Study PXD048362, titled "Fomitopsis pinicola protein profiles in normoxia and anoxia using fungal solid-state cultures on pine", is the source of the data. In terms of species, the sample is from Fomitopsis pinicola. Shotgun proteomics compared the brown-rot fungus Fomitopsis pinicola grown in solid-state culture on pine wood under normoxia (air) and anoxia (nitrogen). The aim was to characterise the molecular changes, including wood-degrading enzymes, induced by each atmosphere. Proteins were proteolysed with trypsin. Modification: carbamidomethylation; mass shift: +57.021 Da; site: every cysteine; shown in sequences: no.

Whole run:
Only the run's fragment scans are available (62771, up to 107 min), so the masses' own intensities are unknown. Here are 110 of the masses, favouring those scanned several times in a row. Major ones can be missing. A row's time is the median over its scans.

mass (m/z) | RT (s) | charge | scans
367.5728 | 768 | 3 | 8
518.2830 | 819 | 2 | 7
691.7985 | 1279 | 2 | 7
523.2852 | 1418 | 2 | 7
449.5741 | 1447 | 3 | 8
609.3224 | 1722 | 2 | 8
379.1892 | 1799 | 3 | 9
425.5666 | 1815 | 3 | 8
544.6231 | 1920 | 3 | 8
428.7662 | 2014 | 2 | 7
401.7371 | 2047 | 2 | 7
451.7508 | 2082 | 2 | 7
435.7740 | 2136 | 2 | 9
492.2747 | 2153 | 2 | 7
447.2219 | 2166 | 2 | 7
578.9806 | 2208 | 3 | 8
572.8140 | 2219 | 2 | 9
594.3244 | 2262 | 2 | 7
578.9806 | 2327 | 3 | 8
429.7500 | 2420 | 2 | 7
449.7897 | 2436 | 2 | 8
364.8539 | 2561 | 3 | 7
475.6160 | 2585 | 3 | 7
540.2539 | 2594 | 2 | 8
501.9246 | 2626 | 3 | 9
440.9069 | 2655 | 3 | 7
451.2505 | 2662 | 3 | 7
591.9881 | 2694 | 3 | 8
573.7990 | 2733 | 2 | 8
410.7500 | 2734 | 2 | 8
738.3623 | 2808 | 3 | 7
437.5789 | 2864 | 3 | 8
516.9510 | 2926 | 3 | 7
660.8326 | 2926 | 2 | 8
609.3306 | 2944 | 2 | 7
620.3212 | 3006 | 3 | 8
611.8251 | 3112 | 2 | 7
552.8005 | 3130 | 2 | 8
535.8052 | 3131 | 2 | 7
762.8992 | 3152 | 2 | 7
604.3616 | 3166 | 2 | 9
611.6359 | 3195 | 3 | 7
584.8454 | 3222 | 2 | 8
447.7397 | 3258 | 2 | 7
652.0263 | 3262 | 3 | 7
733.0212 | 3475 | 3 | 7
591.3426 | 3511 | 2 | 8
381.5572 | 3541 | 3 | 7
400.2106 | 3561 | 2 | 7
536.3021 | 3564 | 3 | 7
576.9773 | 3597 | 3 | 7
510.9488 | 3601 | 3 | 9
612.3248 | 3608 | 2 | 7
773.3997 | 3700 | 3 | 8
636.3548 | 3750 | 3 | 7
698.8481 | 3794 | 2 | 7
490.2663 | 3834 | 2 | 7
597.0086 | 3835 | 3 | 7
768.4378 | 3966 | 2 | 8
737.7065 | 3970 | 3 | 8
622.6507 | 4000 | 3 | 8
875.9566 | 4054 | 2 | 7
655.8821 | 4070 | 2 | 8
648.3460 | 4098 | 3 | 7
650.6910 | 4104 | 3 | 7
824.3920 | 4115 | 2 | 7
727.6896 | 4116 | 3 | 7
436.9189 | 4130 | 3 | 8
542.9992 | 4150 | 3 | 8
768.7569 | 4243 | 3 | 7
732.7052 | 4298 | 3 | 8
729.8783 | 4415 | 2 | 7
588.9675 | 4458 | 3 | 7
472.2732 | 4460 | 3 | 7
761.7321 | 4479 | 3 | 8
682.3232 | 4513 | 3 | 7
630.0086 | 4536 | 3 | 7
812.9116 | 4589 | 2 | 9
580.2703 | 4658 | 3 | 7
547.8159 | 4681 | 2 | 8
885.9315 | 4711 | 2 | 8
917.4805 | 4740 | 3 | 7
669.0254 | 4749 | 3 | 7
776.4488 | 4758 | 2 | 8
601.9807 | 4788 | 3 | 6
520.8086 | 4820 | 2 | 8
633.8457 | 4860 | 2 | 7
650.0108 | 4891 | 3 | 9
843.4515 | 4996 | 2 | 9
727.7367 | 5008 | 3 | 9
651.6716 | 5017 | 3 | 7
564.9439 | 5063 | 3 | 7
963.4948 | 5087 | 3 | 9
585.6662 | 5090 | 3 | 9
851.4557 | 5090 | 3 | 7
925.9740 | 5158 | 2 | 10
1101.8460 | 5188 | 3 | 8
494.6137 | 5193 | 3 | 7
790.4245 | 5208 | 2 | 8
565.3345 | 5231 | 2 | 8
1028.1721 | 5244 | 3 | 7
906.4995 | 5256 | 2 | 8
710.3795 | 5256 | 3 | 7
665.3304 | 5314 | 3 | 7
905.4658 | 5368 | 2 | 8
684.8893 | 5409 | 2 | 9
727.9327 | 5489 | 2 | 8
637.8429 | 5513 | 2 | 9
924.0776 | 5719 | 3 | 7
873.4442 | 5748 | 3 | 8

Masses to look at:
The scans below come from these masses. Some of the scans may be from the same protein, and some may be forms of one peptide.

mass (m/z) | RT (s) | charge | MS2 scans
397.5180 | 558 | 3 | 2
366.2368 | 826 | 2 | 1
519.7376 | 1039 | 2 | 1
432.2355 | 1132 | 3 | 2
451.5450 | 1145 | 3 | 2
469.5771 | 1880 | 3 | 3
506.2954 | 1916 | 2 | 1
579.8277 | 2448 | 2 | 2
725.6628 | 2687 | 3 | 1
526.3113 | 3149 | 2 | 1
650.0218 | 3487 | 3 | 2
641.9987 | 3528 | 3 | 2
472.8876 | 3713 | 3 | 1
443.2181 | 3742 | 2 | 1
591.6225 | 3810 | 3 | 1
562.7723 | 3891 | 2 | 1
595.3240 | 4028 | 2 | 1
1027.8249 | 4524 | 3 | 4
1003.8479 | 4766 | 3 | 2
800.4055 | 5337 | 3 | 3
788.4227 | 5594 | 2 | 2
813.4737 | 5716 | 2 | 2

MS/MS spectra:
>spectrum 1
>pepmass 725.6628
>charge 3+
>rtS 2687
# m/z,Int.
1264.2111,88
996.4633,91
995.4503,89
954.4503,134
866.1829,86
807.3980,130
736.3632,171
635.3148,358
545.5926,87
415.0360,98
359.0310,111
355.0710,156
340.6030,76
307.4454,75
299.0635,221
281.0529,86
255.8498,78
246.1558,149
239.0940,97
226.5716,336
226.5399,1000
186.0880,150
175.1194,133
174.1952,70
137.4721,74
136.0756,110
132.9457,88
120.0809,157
Interpreted peaks: 175.1194 (y(1)), 246.1558 (y(2)), 635.3148 (y(5)), 736.3632 (y(6)), 807.3980 (y(7)), 995.4503 (y(16)++), 186.0880 (b(2)), 120.0809 (imm. F), 136.0756 (imm. Y)
Proposed peptides:
1) GQTDQREQYDFATPYEAR | 0.90
Protein: Fe2OG dioxygenase domain-containing protein (FOMPIDRAFT_1046000, S8G3A3, Fomitopsis schrenkii)

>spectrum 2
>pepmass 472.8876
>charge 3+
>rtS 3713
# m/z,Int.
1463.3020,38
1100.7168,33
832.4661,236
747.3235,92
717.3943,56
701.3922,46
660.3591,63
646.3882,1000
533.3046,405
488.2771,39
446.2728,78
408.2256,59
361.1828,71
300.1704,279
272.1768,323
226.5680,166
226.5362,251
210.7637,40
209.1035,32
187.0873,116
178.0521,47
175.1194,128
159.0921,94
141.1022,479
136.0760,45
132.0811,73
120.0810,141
Interpreted peaks: nothing assigned
Proposed peptides: not identified

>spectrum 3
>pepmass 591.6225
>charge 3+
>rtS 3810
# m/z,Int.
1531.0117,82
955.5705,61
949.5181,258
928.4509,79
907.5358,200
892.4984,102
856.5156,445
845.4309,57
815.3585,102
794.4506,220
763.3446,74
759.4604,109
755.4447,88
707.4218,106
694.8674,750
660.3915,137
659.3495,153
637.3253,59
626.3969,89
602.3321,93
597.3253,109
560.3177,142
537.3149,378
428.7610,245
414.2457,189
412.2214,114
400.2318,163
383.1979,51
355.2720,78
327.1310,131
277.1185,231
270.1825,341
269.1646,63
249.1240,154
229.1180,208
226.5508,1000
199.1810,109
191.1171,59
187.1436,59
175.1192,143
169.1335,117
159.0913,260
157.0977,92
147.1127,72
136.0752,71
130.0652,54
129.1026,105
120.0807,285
Interpreted peaks: 175.1192 (y(1)), 400.2318 (y(4)), 602.3321 (y(6)), 659.3495 (y(7)), 845.4309 (y(8)), 815.3585 (b(7)), 928.4509 (b(8)), 383.1979 (y(4)-NH3), 637.3253 (b(6)-H2O), 120.0807 (imm. F), 159.0913 (imm. W)
Proposed peptides:
1) ALAHFDCLWGTTPAGR | 0.90
Protein: Uncharacterized protein (FOMPIDRAFT_1032847, S8DWK6, Fomitopsis schrenkii)
Apparently also in the isolation window: VGLIPGDGIGHEVIPAAR/3 at m/z 591.00, with 157.0977 (b(2)), 270.1825 (b(3)), 414.2457 (y(4)), 755.4447 (y(7)), 892.4984 (y(8))

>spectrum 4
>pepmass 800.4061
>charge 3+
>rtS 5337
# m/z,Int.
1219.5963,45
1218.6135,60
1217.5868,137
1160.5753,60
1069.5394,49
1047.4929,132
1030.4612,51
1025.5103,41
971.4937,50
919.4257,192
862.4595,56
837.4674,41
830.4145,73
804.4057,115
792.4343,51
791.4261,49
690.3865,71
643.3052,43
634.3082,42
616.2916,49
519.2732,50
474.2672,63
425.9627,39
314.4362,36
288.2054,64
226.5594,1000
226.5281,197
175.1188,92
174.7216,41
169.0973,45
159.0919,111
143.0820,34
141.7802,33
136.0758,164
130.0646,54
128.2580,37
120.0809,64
Interpreted peaks: 175.1188 (y(1)), 288.2054 (y(2)), 474.2672 (y(4)), 804.4057 (y(7)), 919.4257 (y(8)), 1047.4929 (y(9)), 1160.5753 (y(10)), 1217.5868 (y(11)), 830.4145 (b(8)), 1069.5394 (b(11)), 1030.4612 (y(9)-NH3), 120.0809 (imm. F)
Proposed peptides:
1) IANDPAFTPAALGIQDCGLGELR | 0.90
Protein: Uncharacterized protein (FOMPIDRAFT_1032847, S8DWK6, Fomitopsis schrenkii)

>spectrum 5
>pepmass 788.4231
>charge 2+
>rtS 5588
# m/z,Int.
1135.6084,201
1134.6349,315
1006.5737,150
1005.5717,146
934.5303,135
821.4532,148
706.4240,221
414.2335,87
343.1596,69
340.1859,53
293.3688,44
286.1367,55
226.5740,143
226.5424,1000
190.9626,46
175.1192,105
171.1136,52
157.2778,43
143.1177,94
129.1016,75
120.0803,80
Interpreted peaks: 175.1192 (y(1)), 706.4240 (y(6)), 821.4532 (y(7)), 934.5303 (y(8)), 1005.5717 (y(9)), 1134.6349 (y(10)), 171.1136 (b(2)), 286.1367 (b(3)), 343.1596 (b(4)), 143.1177 (a(2)), 120.0803 (imm. F), 1006.5737 (y(9) isotope)
Proposed peptides:
1) GLDGVEALDGTIFLR | 0.99
Protein: Uncharacterized protein (FOMPIDRAFT_1032847, S8DWK6, Fomitopsis schrenkii)

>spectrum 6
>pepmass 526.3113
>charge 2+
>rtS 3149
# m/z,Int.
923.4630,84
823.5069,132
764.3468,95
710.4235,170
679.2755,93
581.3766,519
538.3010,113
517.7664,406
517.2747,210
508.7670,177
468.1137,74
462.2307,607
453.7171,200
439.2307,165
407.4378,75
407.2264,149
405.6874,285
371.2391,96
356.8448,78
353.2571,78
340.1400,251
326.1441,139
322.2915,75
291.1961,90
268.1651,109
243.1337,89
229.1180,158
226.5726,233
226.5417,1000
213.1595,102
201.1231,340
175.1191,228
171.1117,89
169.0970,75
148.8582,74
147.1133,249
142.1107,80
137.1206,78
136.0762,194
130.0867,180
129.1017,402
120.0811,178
Interpreted peaks: 175.1191 (y(1)), 371.2391 (y(3)), 581.3766 (y(5)), 291.1961 (y(5)++), 710.4235 (y(6)), 823.5069 (y(7)), 229.1180 (b(2)), 201.1231 (a(2))
Proposed peptides:
1) EVLEPLPVR | 0.99
Protein: Cytidyltransferase-like domain-containing protein (FOMPIDRAFT_1043061, S8FEG1, Fomitopsis schrenkii)

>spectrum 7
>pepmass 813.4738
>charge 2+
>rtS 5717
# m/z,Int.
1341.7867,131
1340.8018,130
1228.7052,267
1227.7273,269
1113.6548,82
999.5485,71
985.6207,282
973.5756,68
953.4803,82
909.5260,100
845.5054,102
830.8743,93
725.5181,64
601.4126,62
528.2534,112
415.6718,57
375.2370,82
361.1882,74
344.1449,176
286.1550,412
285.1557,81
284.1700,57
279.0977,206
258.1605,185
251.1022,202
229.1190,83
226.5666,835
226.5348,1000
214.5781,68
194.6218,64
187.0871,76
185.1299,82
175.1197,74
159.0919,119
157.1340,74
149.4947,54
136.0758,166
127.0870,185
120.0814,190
Interpreted peaks: 175.1197 (y(1)), 375.2370 (y(3)), 601.4126 (y(5)), 985.6207 (y(9)), 1113.6548 (y(10)), 1227.7273 (y(11)), 1340.8018 (y(12)), 286.1550 (b(2)), 258.1605 (a(2)), 159.0919 (imm. W)
Proposed peptides:
1) VWINQGDIVLLSLR | 0.99
Protein: Eukaryotic translation initiation factor 4C (FOMPIDRAFT_1120317, S8EDT6, Fomitopsis schrenkii)

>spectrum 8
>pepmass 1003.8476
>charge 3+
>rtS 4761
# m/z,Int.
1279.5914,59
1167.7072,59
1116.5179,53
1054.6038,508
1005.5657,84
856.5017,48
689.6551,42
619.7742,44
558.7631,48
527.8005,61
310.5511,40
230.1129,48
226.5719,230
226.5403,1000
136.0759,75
Interpreted peaks: 856.5017 (y(8)), 1054.6038 (y(10)), 527.8005 (y(10)++), 1167.7072 (y(11)), 1116.5179 (b(11)), 558.7631 (b(11)++), 1279.5914 (b(12)), 136.0759 (imm. Y)
Proposed peptides:
1) RGEVGTTDSVNYTEYGLLPTGQVNLIGR | 0.60
Protein: Fe2OG dioxygenase domain-containing protein (FOMPIDRAFT_1046000, S8G3A3, Fomitopsis schrenkii), if the peptide is right

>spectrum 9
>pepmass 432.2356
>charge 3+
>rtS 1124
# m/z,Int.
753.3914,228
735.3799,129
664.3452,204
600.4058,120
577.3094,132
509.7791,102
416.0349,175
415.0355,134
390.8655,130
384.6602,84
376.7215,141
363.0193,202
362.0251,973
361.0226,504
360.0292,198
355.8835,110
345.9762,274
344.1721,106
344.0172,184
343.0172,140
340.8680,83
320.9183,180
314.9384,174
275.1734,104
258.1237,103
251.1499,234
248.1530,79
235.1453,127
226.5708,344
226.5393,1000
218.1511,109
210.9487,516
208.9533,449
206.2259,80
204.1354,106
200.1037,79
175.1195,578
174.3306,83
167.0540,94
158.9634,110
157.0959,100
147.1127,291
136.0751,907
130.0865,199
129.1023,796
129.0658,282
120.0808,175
Interpreted peaks: nothing assigned
Proposed peptides: no peptide assigned

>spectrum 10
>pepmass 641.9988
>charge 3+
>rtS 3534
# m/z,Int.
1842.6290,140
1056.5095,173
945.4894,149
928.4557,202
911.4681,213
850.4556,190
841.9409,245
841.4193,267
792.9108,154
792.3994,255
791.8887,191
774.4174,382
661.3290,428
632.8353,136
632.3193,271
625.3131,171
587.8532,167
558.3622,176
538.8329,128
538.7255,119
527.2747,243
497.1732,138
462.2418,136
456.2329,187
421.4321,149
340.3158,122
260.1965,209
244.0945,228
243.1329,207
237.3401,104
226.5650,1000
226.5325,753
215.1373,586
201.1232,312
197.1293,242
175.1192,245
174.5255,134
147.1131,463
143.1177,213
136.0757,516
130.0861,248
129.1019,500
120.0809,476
Interpreted peaks: 147.1131 (y(1)), 260.1965 (y(2)), 558.3622 (y(5)), 850.4556 (y(7)), 791.8887 (y(13)++), 841.4193 (y(14)++), 243.1329 (b(2)), 774.4174 (b(6)), 129.1019 (y(1)-H2O), 130.0861 (y(1)-NH3), 928.4557 (b(8)-H2O), 1056.5095 (b(9)-H2O), 215.1373 (a(2)), 120.0809 (imm. F), 136.0757 (imm. Y)
Proposed peptides:
1) ELVFREDGQEYAQVIK | 0.90
Protein: Eukaryotic translation initiation factor 4C (FOMPIDRAFT_1120317, S8EDT6, Fomitopsis schrenkii)

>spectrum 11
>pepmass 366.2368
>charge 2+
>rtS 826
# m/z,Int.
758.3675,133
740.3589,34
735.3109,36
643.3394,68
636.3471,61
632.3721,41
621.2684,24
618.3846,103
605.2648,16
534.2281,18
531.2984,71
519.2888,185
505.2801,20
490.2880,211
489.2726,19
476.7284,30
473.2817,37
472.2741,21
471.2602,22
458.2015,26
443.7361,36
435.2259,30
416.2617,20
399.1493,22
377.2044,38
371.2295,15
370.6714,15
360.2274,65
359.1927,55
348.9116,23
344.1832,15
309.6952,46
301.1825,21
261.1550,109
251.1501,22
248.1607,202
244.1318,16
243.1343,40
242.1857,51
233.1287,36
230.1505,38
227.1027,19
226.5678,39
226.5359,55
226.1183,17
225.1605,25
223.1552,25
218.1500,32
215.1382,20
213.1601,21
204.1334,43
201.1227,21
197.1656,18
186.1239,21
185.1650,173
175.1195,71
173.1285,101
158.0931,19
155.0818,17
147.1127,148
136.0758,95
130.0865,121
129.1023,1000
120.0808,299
Interpreted peaks: nothing assigned
Proposed peptides: no peptide assigned

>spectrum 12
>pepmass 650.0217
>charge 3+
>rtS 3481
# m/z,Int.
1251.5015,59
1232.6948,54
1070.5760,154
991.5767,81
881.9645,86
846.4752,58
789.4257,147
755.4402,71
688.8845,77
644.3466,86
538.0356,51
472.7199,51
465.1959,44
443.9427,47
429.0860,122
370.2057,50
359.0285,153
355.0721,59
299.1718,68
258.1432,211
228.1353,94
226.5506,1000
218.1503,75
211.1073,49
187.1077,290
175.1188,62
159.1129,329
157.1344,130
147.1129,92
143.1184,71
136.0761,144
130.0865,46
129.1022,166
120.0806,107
Interpreted peaks: 147.1129 (y(1)), 218.1503 (y(2)), 991.5767 (y(9)), 1232.6948 (y(12)), 688.8845 (y(14)++), 789.4257 (y(17)++), 187.1077 (b(2)), 258.1432 (b(3)), 129.1022 (y(1)-H2O), 130.0865 (y(1)-NH3), 159.1129 (a(2)), 644.3466 (p-NH3+++), 228.1353 (LGG internal), 299.1718 (ALGG internal)
Proposed peptides:
1) SVALGGSGSGPSPHALEILAK | 0.90
Protein: Uncharacterized protein (FOMPIDRAFT_1032847, S8DWK6, Fomitopsis schrenkii)

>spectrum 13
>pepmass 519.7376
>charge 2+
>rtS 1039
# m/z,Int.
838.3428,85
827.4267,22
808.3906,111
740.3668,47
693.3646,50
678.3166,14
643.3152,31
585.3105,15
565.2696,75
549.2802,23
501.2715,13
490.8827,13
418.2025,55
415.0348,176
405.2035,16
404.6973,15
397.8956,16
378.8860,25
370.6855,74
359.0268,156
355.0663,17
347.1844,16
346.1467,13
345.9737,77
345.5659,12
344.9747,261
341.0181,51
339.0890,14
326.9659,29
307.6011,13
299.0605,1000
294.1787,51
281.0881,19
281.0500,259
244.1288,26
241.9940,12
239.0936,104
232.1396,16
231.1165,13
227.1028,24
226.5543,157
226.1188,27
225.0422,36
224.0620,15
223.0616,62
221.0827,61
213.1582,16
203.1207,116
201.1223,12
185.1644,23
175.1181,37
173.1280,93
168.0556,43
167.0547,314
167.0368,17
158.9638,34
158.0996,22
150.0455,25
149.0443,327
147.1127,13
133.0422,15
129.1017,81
Interpreted peaks: 175.1181 (y(1)), 549.2802 (y(4)), 678.3166 (y(5)), 838.3428 (y(6)), 201.1223 (b(2)), 173.1280 (a(2)), 133.0422 (imm. C(cam))
Proposed peptides:
1) TVCEYNPR | 0.90
Protein: Protein arginine N-methyltransferase (FOMPIDRAFT_1111331, S8G5Z6, Fomitopsis schrenkii)
Apparently also in the isolation window: MVDKFGEGR/2 at m/z 519.76, with 231.1165 (b(2)), 232.1396 (y(2)), 418.2025 (y(4)), 565.2696 (y(5)), 693.3646 (y(6)), 808.3906 (y(7))

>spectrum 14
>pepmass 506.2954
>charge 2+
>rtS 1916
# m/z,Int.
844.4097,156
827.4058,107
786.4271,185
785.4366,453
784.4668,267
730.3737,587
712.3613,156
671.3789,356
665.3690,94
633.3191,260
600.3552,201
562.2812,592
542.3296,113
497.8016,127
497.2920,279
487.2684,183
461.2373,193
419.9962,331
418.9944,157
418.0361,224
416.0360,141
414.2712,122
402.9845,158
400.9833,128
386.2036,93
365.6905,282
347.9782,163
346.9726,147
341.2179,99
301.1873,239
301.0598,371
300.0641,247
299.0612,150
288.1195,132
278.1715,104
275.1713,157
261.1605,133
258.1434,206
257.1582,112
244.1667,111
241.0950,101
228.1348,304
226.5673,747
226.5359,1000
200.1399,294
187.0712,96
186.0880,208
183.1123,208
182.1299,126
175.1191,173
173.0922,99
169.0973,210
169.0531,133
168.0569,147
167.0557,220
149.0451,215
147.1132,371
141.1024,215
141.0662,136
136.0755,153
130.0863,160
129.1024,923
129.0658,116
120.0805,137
Interpreted peaks: 147.1132 (y(1)), 244.1667 (y(2)), 301.1873 (y(3)), 414.2712 (y(4)), 542.3296 (y(5)), 671.3789 (y(6)), 784.4668 (y(7)), 228.1348 (b(2)), 341.2179 (b(3)), 129.1024 (y(1)-H2O), 130.0863 (y(1)-NH3), 200.1399 (a(2)), 497.2920 (p-H2O++)
Proposed peptides:
1) QVLEQIGPK | 0.99
Protein: Uncharacterized protein (FOMPIDRAFT_1032847, S8DWK6, Fomitopsis schrenkii)
Apparently also in the isolation window: MKLNIANPATGEQK/3 at m/z 505.60, with 275.1713 (y(2)), 461.2373 (y(4)), 487.2684 (b(4)), 562.2812 (y(5)), 600.3552 (b(5)), 633.3191 (y(6)), 730.3737 (y(7)), 785.4366 (b(7))

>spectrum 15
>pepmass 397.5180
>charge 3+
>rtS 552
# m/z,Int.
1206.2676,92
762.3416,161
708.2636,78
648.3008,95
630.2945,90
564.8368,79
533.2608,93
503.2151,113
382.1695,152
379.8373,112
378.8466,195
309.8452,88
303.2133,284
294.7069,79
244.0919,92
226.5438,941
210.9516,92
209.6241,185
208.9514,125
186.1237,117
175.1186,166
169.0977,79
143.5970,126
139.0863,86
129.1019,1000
Interpreted peaks: 175.1186 (y(1)), 303.2133 (y(2)), 209.6241 (y(3)++), 533.2608 (y(4)), 648.3008 (y(5)), 762.3416 (y(6)), 503.2151 (y(8)++), 186.1237 (b(2)), 143.5970 (y(2)-NH3++), 169.0977 (b(2)-NH3)
Proposed peptides:
1) GKNENDDDKR | 0.99
Protein: Eukaryotic translation initiation factor 4C (FOMPIDRAFT_1120317, S8EDT6, Fomitopsis schrenkii)

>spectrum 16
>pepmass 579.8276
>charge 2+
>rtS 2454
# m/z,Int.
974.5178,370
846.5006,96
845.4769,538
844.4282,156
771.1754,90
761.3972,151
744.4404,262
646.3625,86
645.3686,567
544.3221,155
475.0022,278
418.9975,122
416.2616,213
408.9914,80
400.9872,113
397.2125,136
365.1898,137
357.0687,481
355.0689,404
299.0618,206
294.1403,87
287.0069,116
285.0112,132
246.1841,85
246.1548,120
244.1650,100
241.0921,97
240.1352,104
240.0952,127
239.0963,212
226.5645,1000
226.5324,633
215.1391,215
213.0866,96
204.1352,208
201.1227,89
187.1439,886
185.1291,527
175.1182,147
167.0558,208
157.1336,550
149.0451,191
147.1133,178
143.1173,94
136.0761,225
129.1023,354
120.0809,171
Interpreted peaks: 175.1182 (y(1)), 246.1548 (y(2)), 416.2616 (y(4)), 544.3221 (y(5)), 645.3686 (y(6)), 744.4404 (y(7)), 845.4769 (y(8)), 974.5178 (y(9)), 185.1291 (b(2)), 397.2125 (b(4)-H2O), 157.1336 (a(2))
Proposed peptides:
1) ALETVTQGLAR | 0.99
Protein: Fe2OG dioxygenase domain-containing protein (FOMPIDRAFT_1046000, S8G3A3, Fomitopsis schrenkii)

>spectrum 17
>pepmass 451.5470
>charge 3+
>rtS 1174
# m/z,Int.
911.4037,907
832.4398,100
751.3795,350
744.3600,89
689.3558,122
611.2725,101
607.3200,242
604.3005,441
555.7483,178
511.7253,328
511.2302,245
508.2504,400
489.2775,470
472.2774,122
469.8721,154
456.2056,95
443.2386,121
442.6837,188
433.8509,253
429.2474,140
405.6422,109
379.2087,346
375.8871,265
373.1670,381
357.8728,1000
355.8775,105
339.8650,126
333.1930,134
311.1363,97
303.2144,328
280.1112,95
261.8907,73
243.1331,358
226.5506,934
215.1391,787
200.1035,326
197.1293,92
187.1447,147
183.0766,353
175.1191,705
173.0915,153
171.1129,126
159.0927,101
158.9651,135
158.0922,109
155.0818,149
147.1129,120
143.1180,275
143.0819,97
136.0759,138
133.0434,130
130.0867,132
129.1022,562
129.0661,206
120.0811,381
Interpreted peaks: 175.1191 (y(1)), 303.2144 (y(2)), 489.2775 (y(4)), 604.3005 (y(5)), 751.3795 (y(6)), 911.4037 (y(7)), 456.2056 (y(7)++), 555.7483 (y(9)++), 243.1331 (b(2)), 158.0922 (y(1)-NH3), 511.2302 (y(8)-H2O++), 511.7253 (y(8)-NH3++), 611.2725 (y(10)-H2O++), 215.1391 (a(2)), 120.0811 (imm. F), 133.0434 (imm. C(cam))
Proposed peptides:
1) LEAQCFDGEKR | 0.99
Protein: Eukaryotic translation initiation factor 4C (FOMPIDRAFT_1120317, S8EDT6, Fomitopsis schrenkii)

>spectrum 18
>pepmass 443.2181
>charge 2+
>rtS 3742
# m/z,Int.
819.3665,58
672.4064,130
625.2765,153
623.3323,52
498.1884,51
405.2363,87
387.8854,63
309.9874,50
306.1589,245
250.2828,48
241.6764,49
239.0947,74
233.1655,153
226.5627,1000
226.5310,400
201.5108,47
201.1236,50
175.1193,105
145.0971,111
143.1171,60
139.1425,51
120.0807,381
Interpreted peaks: 175.1193 (y(1)), 306.1589 (y(2)), 625.2765 (y(5)), 233.1655 (a(2)), 120.0807 (imm. F)
Proposed peptides:
1) LFFGDMR | 0.55
Protein: Protein arginine N-methyltransferase (FOMPIDRAFT_1111331, S8G5Z6, Fomitopsis schrenkii), if the peptide is right

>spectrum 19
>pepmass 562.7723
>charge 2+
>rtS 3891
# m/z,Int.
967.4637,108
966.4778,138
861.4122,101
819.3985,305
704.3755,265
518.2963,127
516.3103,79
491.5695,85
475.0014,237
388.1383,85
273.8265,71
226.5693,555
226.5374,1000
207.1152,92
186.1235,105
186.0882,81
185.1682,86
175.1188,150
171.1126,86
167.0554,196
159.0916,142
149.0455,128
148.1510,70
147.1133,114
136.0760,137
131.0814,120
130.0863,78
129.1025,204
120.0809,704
Interpreted peaks: 175.1188 (y(1)), 518.2963 (y(4)), 704.3755 (y(5)), 819.3985 (y(6)), 966.4778 (y(7)), 131.0814 (a(2)), 120.0809 (imm. F), 159.0916 (imm. W)
Proposed peptides:
1) ASFDWELTR | 0.99
Protein: Cytidyltransferase-like domain-containing protein (FOMPIDRAFT_1043061, S8FEG1, Fomitopsis schrenkii)

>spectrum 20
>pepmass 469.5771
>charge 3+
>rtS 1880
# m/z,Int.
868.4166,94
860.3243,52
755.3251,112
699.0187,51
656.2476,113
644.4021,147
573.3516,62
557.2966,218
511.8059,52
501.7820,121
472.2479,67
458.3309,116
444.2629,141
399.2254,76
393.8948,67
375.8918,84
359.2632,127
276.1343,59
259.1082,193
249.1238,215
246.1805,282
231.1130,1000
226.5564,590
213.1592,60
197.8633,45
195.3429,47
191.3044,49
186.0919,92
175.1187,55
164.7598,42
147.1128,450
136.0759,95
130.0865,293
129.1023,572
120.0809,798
Interpreted peaks: 147.1128 (y(1)), 246.1805 (y(2)), 359.2632 (y(3)), 458.3309 (y(4)), 573.3516 (y(5)), 644.4021 (y(6)), 444.2629 (y(8)++), 501.7820 (y(9)++), 129.1023 (y(1)-H2O), 130.0865 (y(1)-NH3), 557.2966 (y(10)-NH3++), 259.1082 (b(2)-H2O), 249.1238 (a(2)), 213.1592 (VI internal), 276.1343 (FQ internal), 399.2254 (ADVI internal), 120.0809 (imm. F)
Proposed peptides:
1) EFQDDKADVIVK | 0.99
Protein: Eukaryotic translation initiation factor 4C (FOMPIDRAFT_1120317, S8EDT6, Fomitopsis schrenkii)

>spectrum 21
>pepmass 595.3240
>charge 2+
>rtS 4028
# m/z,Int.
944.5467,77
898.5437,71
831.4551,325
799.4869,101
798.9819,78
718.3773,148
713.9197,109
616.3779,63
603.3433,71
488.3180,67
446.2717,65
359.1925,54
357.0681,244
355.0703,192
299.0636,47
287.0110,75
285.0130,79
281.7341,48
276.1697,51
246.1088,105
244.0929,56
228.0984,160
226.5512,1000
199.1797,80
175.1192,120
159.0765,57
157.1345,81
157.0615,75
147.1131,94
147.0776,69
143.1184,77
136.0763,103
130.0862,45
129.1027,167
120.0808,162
Interpreted peaks: 175.1192 (y(1)), 276.1697 (y(2)), 488.3180 (y(4)), 603.3433 (y(5)), 718.3773 (y(6)), 831.4551 (y(7)), 944.5467 (y(8)), 246.1088 (b(3)), 359.1925 (b(4)), 157.0615 (b(2)-H2O), 228.0984 (b(3)-H2O), 147.0776 (a(2))
Proposed peptides:
1) SSALLDDLVTR | 0.99
Protein: t-SNARE coiled-coil homology domain-containing protein (FOMPIDRAFT_158828, S8EPS3, Fomitopsis schrenkii)

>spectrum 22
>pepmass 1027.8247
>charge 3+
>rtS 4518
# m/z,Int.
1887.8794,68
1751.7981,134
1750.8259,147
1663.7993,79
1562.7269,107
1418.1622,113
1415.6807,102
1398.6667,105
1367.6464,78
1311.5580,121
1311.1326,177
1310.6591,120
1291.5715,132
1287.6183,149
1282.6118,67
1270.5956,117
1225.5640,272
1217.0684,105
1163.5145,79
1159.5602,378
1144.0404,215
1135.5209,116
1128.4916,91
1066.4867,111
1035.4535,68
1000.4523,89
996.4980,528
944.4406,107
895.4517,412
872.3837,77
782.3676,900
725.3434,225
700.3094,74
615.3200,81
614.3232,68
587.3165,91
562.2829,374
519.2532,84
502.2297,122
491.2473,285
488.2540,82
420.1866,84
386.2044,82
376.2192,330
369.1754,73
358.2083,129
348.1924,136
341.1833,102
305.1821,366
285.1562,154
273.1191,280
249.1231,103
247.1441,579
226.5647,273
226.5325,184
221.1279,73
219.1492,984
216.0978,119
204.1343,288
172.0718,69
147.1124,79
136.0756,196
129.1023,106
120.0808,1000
Interpreted peaks: nothing assigned
Proposed peptides: unidentified

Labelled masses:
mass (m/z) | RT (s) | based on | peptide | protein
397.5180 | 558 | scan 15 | GKNENDDDKR | Eukaryotic translation initiation factor 4C (S8EDT6)
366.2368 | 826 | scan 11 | unlabelled | -
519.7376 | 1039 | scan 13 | TVCEYNPR | Protein arginine N-methyltransferase (S8G5Z6)
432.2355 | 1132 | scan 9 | unlabelled | -
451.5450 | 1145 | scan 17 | LEAQCFDGEKR | Eukaryotic translation initiation factor 4C (S8EDT6)
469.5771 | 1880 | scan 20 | EFQDDKADVIVK | Eukaryotic translation initiation factor 4C (S8EDT6)
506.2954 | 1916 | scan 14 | QVLEQIGPK | Uncharacterized protein (S8DWK6)
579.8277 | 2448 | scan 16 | ALETVTQGLAR | Fe2OG dioxygenase domain-containing protein (S8G3A3)
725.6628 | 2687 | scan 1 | GQTDQREQYDFATPYEAR | Fe2OG dioxygenase domain-containing protein (S8G3A3)
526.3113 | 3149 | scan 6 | EVLEPLPVR | Cytidyltransferase-like domain-containing protein (S8FEG1)
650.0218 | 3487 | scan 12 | SVALGGSGSGPSPHALEILAK | Uncharacterized protein (S8DWK6)
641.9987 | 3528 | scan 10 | ELVFREDGQEYAQVIK | Eukaryotic translation initiation factor 4C (S8EDT6)
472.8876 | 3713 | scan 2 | unlabelled | -
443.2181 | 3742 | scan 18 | LFFGDMR (uncertain) | Protein arginine N-methyltransferase (S8G5Z6), if the peptide is right
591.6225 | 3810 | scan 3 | ALAHFDCLWGTTPAGR | Uncharacterized protein (S8DWK6)
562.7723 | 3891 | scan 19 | ASFDWELTR | Cytidyltransferase-like domain-containing protein (S8FEG1)
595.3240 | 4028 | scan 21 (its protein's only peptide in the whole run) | SSALLDDLVTR | t-SNARE coiled-coil homology domain-containing protein (S8EPS3) (rests on one peptide)
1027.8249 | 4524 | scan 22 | unlabelled | -
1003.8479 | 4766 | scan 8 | RGEVGTTDSVNYTEYGLLPTGQVNLIGR (uncertain) | Fe2OG dioxygenase domain-containing protein (S8G3A3), if the peptide is right
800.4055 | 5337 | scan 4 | IANDPAFTPAALGIQDCGLGELR | Uncharacterized protein (S8DWK6)
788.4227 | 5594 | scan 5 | GLDGVEALDGTIFLR | Uncharacterized protein (S8DWK6)
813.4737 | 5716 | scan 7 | VWINQGDIVLLSLR | Eukaryotic translation initiation factor 4C (S8EDT6)

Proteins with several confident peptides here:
- Scans 1 and 16: 2 peptides of Fe2OG dioxygenase domain-containing protein (FOMPIDRAFT_1046000, S8G3A3, Fomitopsis schrenkii). These scans cover residues 93-110 and 247-257 of its 364 residues. Scan 8 may belong here too.
- Scans 3, 4, 5, 12 and 14: 5 peptides of Uncharacterized protein (FOMPIDRAFT_1032847, S8DWK6, Fomitopsis schrenkii). These scans cover residues 203-246, 249-257, 414-429 and 435-449 of its 477 residues.
- Scans 6 and 19: 2 peptides of Cytidyltransferase-like domain-containing protein (FOMPIDRAFT_1043061, S8FEG1, Fomitopsis schrenkii). These scans cover residues 118-126 and 231-239 of its 353 residues.
- Scans 7, 10, 15, 17 and 20: 5 peptides of Eukaryotic translation initiation factor 4C (FOMPIDRAFT_1120317, S8EDT6, Fomitopsis schrenkii). These scans cover residues 9-34, 41-51 and 63-88 of its 154 residues.